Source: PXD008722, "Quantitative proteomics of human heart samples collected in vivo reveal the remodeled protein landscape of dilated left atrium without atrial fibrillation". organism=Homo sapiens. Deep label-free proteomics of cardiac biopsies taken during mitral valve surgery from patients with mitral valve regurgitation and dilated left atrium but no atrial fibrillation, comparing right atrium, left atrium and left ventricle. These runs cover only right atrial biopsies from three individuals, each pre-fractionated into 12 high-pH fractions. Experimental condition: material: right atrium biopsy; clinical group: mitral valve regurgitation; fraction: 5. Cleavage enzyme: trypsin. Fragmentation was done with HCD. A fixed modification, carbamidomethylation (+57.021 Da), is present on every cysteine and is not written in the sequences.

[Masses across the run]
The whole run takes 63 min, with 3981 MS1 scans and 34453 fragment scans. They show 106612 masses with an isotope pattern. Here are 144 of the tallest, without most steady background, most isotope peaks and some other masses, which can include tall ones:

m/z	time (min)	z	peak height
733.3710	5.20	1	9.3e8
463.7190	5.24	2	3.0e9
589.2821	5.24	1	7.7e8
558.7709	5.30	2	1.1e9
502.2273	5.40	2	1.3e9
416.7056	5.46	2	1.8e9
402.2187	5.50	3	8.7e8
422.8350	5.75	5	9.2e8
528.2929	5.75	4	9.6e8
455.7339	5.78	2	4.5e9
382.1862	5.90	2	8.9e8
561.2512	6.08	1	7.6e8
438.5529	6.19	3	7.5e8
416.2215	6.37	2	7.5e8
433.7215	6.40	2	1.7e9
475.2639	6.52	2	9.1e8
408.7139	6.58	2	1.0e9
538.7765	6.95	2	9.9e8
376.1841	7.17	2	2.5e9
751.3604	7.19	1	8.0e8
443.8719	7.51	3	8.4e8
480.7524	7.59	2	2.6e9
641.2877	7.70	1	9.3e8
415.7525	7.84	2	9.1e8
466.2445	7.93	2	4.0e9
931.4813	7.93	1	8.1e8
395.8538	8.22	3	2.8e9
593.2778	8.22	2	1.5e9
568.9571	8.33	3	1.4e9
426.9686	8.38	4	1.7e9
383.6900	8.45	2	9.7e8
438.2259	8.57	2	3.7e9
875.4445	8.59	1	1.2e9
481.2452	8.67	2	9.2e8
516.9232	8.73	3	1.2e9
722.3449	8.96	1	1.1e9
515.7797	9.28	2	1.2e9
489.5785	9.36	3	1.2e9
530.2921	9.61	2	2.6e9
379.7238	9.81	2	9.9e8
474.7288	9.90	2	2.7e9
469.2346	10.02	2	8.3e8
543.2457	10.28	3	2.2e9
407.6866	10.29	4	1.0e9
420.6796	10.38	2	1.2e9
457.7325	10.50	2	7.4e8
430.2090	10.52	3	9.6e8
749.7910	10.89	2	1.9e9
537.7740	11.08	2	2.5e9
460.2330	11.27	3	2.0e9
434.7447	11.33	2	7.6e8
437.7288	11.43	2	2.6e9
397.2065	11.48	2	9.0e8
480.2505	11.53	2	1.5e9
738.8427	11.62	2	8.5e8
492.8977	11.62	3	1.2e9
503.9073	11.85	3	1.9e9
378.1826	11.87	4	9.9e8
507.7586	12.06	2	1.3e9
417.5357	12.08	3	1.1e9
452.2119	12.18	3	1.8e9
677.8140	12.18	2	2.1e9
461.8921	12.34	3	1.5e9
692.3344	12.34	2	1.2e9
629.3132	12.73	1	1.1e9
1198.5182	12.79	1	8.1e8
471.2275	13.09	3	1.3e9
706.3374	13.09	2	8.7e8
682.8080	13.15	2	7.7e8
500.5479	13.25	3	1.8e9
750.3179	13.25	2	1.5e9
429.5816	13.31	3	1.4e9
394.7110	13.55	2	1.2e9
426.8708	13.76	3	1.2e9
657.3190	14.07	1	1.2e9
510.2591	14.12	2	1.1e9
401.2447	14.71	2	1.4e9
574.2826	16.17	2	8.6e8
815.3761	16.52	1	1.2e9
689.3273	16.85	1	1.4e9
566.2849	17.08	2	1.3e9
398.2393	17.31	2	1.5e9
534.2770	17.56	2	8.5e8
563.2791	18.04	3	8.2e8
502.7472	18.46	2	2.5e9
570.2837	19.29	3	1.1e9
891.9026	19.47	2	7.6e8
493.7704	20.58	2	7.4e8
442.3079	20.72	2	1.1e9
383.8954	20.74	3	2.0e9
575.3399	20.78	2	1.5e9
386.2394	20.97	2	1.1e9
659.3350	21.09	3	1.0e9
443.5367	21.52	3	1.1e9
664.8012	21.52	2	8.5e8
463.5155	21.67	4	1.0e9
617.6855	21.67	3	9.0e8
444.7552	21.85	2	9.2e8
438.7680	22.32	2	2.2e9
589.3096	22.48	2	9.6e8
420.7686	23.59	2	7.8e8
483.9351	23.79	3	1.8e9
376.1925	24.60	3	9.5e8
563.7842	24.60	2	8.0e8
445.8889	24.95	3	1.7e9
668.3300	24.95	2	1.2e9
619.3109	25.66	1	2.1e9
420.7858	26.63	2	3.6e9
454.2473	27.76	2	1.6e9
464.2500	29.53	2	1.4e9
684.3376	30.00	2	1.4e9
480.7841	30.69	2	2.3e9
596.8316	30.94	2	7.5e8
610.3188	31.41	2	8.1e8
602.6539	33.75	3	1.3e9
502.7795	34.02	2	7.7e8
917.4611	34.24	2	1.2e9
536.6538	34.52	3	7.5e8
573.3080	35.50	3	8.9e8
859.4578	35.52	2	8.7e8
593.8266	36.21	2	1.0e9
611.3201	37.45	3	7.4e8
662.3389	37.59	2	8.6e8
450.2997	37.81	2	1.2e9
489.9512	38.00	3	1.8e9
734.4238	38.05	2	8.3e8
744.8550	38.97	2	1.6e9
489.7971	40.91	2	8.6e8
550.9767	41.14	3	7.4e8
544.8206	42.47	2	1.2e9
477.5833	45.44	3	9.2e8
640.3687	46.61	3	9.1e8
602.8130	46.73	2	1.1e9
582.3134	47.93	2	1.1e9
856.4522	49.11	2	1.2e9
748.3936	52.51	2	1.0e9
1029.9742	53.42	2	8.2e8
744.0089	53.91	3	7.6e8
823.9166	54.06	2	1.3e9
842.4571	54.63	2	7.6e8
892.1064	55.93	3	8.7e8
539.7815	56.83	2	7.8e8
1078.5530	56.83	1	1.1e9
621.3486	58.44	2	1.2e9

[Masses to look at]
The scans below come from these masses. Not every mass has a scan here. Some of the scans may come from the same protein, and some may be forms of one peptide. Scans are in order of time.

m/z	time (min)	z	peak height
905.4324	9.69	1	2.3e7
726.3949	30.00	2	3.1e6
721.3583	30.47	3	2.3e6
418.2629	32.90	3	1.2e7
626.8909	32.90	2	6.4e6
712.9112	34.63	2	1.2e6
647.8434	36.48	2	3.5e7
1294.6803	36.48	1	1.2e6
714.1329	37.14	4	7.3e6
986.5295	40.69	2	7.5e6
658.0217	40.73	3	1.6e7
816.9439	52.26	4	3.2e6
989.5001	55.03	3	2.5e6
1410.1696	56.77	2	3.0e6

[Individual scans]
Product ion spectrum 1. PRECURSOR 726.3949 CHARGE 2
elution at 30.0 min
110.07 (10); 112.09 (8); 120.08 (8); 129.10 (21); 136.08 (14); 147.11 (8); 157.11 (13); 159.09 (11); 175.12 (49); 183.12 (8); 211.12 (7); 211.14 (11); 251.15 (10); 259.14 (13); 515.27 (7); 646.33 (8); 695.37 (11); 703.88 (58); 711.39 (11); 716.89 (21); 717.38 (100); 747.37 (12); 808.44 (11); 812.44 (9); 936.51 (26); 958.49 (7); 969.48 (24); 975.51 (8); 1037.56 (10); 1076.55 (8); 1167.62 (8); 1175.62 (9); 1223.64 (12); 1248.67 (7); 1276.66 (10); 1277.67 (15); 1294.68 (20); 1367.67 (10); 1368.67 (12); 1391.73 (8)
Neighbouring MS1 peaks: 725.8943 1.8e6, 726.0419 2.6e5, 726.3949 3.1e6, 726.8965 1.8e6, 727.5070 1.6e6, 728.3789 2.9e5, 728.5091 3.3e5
Interpretation: RAWTPVTYTVTR at M+1
Chance of being right: 99%
Other possibilities: none
Protein: Titin (TTN, Q8WZ42)
Explained peaks:
175.12,y1+
936.51,y8+
1037.56,y9+
1223.64,y10+
1294.68,y11+
515.27,b4+
711.39,b6+
812.44,b7+
975.51,b8+
1076.55,b9+
1175.62,b10+
1276.66,b11+
157.11,y1-H2O+
259.14,y2-NH3+
211.12,b2-NH3+
1248.67,a11+
716.89,precursor-H2O++
717.38,precursor-NH3++
112.09,R-NH3 immonium
136.08,Y immonium
159.09,W immonium
1277.67,b11+ M+1

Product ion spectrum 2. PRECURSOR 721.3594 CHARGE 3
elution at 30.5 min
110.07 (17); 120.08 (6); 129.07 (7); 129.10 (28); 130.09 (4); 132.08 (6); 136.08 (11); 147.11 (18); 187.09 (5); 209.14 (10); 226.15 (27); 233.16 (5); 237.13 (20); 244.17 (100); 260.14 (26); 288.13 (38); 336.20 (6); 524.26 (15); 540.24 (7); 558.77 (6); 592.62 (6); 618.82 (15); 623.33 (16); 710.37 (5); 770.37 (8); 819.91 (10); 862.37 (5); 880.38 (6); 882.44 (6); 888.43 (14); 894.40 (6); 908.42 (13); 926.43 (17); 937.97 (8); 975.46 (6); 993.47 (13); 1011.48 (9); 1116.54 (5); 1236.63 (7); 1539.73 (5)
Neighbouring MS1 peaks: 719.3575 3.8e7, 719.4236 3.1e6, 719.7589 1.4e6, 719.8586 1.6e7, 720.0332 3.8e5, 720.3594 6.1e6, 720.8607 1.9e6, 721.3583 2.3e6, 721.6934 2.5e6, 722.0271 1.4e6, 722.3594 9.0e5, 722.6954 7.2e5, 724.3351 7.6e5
Interpretation: TWVHVSSEPKECTYTIPK
Chance of being right: 99%
Other possibilities: none
Protein: Titin (TTN, Q8WZ42)
Explained peaks:
147.11,y1+
244.17,y2+
882.44,y7+
1011.48,y8+
1236.63,y10+
618.82,y10++
1539.73,y13+
770.37,y13++
819.91,y14++
888.43,y15++
592.62,y15+++
937.97,y16++
288.13,b2+
524.26,b4+
623.33,b5+
710.37,b6+
926.43,b8+
129.10,y1-H2O+
130.09,y1-NH3+
226.15,y2-H2O+
993.47,y8-H2O+
908.42,b8-H2O+
894.40,b15-H2O++
260.14,a2+
209.14,VH-CO internal
237.13,VH internal
336.20,VHV internal
110.07,H immonium
136.08,Y immonium

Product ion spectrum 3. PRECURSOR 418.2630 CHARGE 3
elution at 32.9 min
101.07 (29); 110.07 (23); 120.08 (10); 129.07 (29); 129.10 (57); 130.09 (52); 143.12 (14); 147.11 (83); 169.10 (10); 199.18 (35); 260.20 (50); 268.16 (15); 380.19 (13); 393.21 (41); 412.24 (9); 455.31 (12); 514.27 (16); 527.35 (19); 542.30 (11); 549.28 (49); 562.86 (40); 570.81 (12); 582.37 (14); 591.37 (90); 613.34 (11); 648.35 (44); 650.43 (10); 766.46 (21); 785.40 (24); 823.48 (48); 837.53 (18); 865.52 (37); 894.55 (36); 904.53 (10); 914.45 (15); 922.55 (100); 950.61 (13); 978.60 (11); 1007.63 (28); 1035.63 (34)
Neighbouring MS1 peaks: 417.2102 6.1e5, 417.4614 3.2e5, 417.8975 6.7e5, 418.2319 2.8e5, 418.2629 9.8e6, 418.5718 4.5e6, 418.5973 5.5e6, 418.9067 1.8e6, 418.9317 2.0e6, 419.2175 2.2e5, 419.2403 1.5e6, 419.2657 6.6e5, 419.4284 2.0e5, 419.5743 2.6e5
Interpretation: AGSQIRIPAVIK
Chance of being right: 99%
Other possibilities: none
Protein: Titin (TTN, Q8WZ42)
Explained peaks:
147.11,y1+
260.20,y2+
527.35,y5+
455.31,y8++
562.86,y10++
591.37,y11++
129.07,b2+
613.34,b6+
823.48,b8+
412.24,b8++
129.10,y1-H2O+
130.09,y1-NH3+
582.37,y11-H2O++
101.07,a2+
169.10,PA internal
268.16,PAV internal

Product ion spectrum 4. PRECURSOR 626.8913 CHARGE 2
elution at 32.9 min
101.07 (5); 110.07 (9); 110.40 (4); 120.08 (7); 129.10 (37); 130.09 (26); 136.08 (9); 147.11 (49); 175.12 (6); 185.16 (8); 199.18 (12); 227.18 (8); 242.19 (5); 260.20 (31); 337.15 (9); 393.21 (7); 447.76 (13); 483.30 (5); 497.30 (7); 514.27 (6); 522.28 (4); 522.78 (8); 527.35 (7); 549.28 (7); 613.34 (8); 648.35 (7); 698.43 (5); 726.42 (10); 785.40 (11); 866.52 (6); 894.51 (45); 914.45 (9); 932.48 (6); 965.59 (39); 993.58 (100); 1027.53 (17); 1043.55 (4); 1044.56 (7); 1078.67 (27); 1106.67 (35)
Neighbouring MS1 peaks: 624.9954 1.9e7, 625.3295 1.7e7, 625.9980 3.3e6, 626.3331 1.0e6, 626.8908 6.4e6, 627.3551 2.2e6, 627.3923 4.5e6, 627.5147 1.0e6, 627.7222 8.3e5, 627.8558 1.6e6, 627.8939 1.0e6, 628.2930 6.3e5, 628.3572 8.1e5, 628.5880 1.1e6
Same neutral mass as scan 3, in a different charge state and at about the same time. Recurring here: scan 3's b6+, y1+, y2+ and y5+.
Interpretation: AGSQIRIPAVIK
Chance of being right: 90%
Other possibilities: none
Protein: Titin (TTN, Q8WZ42)
Explained peaks:
147.11,y1+
260.20,y2+
527.35,y5+
613.34,b6+
726.42,b7+
894.51,b9+
447.76,b9++
993.58,b10+
497.30,b10++
1106.67,b11+
129.10,y1-H2O+
130.09,y1-NH3+
242.19,y2-H2O+
101.07,a2+
698.43,a7+
866.52,a9+
965.59,a10+
1078.67,a11+

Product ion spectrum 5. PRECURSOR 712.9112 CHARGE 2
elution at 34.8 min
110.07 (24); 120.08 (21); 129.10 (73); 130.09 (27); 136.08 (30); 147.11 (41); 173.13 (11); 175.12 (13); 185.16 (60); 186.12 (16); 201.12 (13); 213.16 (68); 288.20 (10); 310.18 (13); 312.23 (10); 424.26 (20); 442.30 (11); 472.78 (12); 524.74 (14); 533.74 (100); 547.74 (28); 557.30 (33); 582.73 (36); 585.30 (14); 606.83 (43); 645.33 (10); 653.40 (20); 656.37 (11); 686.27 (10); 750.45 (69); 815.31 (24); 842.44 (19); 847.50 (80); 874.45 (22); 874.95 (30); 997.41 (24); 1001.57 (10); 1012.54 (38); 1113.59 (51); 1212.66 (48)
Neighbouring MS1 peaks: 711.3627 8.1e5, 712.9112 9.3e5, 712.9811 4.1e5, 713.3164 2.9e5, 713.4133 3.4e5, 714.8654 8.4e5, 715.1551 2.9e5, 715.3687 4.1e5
Interpretation: LVVTGLKEGAFYK
Chance of being right: 99%
Other possibilities: none
Protein: Titin (TTN, Q8WZ42)
Explained peaks:
147.11,y1+
310.18,y2+
585.30,y5+
842.44,y7+
1012.54,y9+
1113.59,y10+
557.30,y10++
1212.66,y11+
606.83,y11++
656.37,y12++
213.16,b2+
312.23,b3+
129.10,y1-H2O+
130.09,y1-NH3+
185.16,a2+
173.13,VT-CO internal
201.12,VT internal
120.08,F immonium
136.08,Y immonium

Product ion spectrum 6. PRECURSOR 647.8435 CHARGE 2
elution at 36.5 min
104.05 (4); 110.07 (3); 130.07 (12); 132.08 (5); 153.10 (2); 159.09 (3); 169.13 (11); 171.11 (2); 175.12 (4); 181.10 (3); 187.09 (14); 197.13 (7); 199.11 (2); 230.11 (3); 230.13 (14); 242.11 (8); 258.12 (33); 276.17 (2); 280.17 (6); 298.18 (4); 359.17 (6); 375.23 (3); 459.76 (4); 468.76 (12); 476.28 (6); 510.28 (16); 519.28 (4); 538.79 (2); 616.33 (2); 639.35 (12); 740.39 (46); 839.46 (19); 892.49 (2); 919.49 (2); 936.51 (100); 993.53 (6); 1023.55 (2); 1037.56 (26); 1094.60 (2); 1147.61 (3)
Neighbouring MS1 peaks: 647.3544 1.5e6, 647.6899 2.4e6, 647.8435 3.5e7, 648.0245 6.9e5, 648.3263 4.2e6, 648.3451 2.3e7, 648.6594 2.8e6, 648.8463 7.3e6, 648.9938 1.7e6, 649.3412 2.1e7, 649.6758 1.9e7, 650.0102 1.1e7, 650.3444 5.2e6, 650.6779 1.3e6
Interpretation: AWTPVTYTVTR
Chance of being right: 99%
Other possibilities: none
Protein: Titin (TTN, Q8WZ42)
Explained peaks:
175.12,y1+
276.17,y2+
375.23,y3+
476.28,y4+
639.35,y5+
740.39,y6+
839.46,y7+
936.51,y8+
468.76,y8++
1037.56,y9+
519.28,y9++
258.12,b2+
359.17,b3+
919.49,y8-NH3+
459.76,y8-H2O++
510.28,y9-H2O++
230.13,a2+
169.13,PV-CO internal
171.11,TP-CO internal
181.10,TP-H2O internal
197.13,PV internal
199.11,TP internal
280.17,TPV-H2O internal
298.18,TPV internal
159.09,W immonium

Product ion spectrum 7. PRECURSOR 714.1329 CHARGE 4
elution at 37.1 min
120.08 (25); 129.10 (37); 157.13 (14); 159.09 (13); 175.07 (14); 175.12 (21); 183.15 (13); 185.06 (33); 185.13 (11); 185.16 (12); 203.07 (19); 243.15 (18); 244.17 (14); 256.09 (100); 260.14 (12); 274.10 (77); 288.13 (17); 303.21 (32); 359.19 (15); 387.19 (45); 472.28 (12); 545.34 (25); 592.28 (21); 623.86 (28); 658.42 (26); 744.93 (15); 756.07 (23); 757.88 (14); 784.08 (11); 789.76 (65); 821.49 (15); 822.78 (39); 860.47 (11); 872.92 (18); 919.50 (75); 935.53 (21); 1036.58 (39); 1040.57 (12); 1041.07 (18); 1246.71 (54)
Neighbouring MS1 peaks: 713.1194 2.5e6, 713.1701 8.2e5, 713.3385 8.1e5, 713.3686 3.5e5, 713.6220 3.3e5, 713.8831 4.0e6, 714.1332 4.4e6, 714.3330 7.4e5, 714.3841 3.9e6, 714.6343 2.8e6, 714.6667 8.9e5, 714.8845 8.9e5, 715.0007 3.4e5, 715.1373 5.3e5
Interpretation: DSALVTWNKPHDGGKPITNYILEKR at M+1
Chance of being right: 99%
Other possibilities: none
Protein: Titin (TTN, Q8WZ42)
Explained peaks:
175.12,y1+
303.21,y2+
545.34,y4+
658.42,y5+
821.49,y6+
935.53,y7+
1036.58,y8+
1246.71,y10+
623.86,y10++
744.93,y13++
919.50,y16++
1040.57,y18++
756.07,y19+++
789.76,y20+++
822.78,y21+++
860.47,y22+++
203.07,b2+
274.10,b3+
387.19,b4+
185.06,b2-H2O+
256.09,b3-H2O+
175.07,a2+
359.19,a4+
157.13,AL-CO internal
185.13,AL internal
243.15,NK internal
260.14,TW-CO internal
288.13,TW internal
592.28,PHDGGK internal
159.09,W immonium
1041.07,y18++ M+1

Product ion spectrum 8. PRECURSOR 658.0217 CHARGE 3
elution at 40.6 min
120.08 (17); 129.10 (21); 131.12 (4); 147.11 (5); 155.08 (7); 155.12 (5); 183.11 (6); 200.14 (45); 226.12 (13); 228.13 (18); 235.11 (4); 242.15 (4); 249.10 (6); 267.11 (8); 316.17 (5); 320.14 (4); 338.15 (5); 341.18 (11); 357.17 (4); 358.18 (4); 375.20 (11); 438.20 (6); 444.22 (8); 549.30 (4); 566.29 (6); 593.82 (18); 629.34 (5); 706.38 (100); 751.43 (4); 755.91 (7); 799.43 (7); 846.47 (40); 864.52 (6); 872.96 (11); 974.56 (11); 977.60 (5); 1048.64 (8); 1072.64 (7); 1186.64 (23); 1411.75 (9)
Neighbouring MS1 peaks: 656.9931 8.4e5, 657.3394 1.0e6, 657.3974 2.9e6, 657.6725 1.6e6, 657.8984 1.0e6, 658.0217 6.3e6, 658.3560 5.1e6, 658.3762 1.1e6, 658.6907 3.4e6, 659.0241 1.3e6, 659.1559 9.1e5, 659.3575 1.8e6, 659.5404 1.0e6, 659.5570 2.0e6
Interpretation: NLFSVPGAPDKPTVSSVTR
Chance of being right: 99%
Other possibilities: none
Protein: Titin (TTN, Q8WZ42)
Explained peaks:
549.30,y5+
846.47,y8+
974.56,y9+
1186.64,y11+
593.82,y11++
629.34,y12++
1411.75,y14+
706.38,y14++
872.96,y17++
228.13,b2+
375.20,b3+
358.18,b3-NH3+
444.22,b4-H2O+
200.14,a2+
155.08,PG internal
226.12,PGA internal
235.11,FS internal
341.18,PDK internal
438.20,PGAPD internal
566.29,PGAPDK internal
120.08,F immonium
Likely also present: EHALLAYTLGVK, charge 2, m/z 657.88; its peaks: y1+ 147.11, b2+ 267.11, b3+ 338.15, y7+ 751.43, y8+ 864.52, y9+ 977.60, y10+ 1048.64

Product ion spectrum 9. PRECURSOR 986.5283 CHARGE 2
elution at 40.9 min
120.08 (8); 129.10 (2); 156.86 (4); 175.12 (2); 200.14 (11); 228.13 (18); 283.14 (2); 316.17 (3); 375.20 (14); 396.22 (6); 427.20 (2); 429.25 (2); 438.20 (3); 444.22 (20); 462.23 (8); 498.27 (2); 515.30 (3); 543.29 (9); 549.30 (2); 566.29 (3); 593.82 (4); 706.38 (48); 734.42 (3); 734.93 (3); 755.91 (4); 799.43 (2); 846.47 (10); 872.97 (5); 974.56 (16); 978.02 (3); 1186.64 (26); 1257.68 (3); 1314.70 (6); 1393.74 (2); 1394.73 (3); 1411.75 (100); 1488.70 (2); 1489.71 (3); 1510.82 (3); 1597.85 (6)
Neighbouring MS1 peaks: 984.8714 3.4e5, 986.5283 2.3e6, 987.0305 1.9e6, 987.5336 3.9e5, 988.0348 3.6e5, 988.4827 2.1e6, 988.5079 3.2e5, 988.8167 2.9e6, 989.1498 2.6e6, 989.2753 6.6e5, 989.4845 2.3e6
Same neutral mass as scan 8, in a different charge state and at about the same time. Shared peaks include scan 8's y5+, y8+, y9+, y11+, y11++, y14+, y14++ and y17++.
Interpretation: NLFSVPGAPDKPTVSSVTR
Chance of being right: 99%
Other possibilities: none
Protein: Titin (TTN, Q8WZ42)
Explained peaks:
175.12,y1+
549.30,y5+
846.47,y8+
974.56,y9+
1186.64,y11+
593.82,y11++
1257.68,y12+
1314.70,y13+
1411.75,y14+
706.38,y14++
1510.82,y15+
799.43,y16++
872.97,y17++
228.13,b2+
375.20,b3+
462.23,b4+
1393.74,y14-H2O+
1394.73,y14-NH3+
444.22,b4-H2O+
543.29,b5-H2O+
200.14,a2+
978.02,precursor-NH3++
438.20,PGAPD internal
566.29,PGAPDK internal
120.08,F immonium

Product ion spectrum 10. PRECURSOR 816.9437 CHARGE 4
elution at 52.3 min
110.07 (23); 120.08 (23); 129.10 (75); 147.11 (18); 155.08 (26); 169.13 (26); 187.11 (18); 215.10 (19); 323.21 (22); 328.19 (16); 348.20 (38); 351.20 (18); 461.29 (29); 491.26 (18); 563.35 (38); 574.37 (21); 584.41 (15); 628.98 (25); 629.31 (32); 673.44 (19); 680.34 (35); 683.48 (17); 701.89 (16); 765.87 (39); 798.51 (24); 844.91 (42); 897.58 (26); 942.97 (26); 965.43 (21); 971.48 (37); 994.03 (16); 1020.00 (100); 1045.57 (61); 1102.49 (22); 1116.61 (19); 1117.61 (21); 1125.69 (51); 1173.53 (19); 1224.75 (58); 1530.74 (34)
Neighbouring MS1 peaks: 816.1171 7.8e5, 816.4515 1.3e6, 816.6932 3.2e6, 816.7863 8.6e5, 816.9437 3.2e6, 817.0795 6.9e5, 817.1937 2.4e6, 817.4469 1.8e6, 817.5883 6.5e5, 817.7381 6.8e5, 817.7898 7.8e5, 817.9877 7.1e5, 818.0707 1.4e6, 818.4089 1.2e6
Interpretation: KKTIIVDVLDVPGPVGTPFLAHNLTNESCK at M+2
Chance of being right: 99%
Other possibilities: none
Protein: Titin (TTN, Q8WZ42)
Explained peaks:
147.11,y1+
965.43,y8+
1102.49,y9+
1173.53,y10+
1530.74,y13+
765.87,y13++
844.91,y15++
942.97,y17++
628.98,y17+++
971.48,y18++
1020.00,y19++
680.34,y19+++
129.10,b2++
584.41,b5+
683.48,b6+
798.51,b7+
897.58,b8+
1125.69,b10+
563.35,b10++
1224.75,b11+
155.08,PG internal
187.11,VD-CO internal
215.10,VD internal
328.19,IVD internal
351.20,VPGP internal
110.07,H immonium
120.08,F immonium
629.31,y17+++ M+1

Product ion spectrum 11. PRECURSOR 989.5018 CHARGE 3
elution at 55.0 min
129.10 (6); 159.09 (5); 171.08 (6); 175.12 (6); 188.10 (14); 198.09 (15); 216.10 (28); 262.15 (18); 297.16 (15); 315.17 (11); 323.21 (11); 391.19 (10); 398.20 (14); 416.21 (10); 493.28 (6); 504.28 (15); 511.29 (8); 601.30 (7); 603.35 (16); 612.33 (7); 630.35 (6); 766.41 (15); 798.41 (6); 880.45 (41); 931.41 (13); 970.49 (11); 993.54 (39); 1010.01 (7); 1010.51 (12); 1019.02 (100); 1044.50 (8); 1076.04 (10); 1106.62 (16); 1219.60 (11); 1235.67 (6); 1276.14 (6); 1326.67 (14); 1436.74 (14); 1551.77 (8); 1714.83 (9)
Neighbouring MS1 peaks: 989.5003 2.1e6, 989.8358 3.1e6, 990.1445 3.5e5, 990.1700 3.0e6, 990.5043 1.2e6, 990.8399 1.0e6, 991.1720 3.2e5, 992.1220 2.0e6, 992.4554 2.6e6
Interpretation: NTVTLTWNPPKYDGGSEIINYVLESR
Chance of being right: 99%
Other possibilities: none
Protein: Titin (TTN, Q8WZ42)
Explained peaks:
175.12,y1+
262.15,y2+
391.19,y3+
504.28,y4+
603.35,y5+
766.41,y6+
880.45,y7+
993.54,y8+
1106.62,y9+
1235.67,y10+
1436.74,y13+
1551.77,y14+
1714.83,y15+
970.49,y17++
1019.02,y18++
1076.04,y19++
1219.60,y21++
1276.14,y22++
1326.67,y23++
216.10,b2+
315.17,b3+
416.21,b4+
630.35,b6+
1010.01,y18-H2O++
198.09,b2-H2O+
297.16,b3-H2O+
398.20,b4-H2O+
511.29,b5-H2O+
612.33,b6-H2O+
798.41,b7-H2O+
188.10,a2+
323.21,PPK internal
601.30,PPKYD internal
159.09,W immonium
1010.51,y18-H2O++ M+1

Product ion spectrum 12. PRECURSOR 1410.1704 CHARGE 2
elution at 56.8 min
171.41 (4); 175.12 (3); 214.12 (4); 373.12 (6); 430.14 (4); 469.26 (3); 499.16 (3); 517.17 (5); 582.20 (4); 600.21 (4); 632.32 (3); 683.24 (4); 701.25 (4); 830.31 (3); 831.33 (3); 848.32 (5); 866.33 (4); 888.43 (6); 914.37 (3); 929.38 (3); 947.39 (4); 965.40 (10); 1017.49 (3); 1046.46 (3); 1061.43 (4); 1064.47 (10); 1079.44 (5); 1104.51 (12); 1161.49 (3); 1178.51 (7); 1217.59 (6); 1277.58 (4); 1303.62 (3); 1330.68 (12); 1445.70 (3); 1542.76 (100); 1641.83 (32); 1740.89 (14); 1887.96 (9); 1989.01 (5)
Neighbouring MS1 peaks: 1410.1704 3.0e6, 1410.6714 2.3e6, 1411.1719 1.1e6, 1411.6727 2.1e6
Interpretation: VNPDCGSTTFVVPDLLSEQQYFFR
Chance of being right: 99%
Other possibilities: none
Protein: Titin (TTN, Q8WZ42)
Explained peaks:
175.12,y1+
469.26,y3+
632.32,y4+
888.43,y6+
1017.49,y7+
1104.51,y8+
1217.59,y9+
1330.68,y10+
1445.70,y11+
1542.76,y12+
1641.83,y13+
1740.89,y14+
1887.96,y15+
1989.01,y16+
1303.62,y22++
214.12,b2+
831.33,b8+
1079.44,b10+
1178.51,b11+
1277.58,b12+
914.37,b9-H2O+
1061.43,b10-H2O+
1161.49,b11-NH3+
373.12,PDC internal
430.14,PDCG internal
517.17,PDCGS internal

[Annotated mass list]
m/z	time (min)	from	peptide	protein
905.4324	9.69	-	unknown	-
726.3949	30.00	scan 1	RAWTPVTYTVTR at M+1	TTN
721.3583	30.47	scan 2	TWVHVSSEPKECTYTIPK	TTN
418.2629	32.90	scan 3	AGSQIRIPAVIK	TTN
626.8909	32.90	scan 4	AGSQIRIPAVIK	TTN
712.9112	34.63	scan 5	LVVTGLKEGAFYK	TTN
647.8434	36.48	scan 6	AWTPVTYTVTR	TTN
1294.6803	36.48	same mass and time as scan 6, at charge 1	AWTPVTYTVTR	TTN
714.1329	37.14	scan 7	DSALVTWNKPHDGGKPITNYILEKR at M+1	TTN
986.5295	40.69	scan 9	NLFSVPGAPDKPTVSSVTR	TTN
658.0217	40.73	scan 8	NLFSVPGAPDKPTVSSVTR	TTN
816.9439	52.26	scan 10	KKTIIVDVLDVPGPVGTPFLAHNLTNESCK at M+2	TTN
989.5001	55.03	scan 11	NTVTLTWNPPKYDGGSEIINYVLESR	TTN
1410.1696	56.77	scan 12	VNPDCGSTTFVVPDLLSEQQYFFR	TTN

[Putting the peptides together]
- Scans 1, 2, 3, 4, 5, 6, 7, 8, 9, 10, 11 and 12: 10 peptides of Titin (TTN, Q8WZ42). These scans cover residues 16751-16762, 16888-16911, 17190-17207, 17239-17257, 17407-17419, 17532-17561, 17588-17599, 17658-17683 and 17953-17977 of its 34350 residues.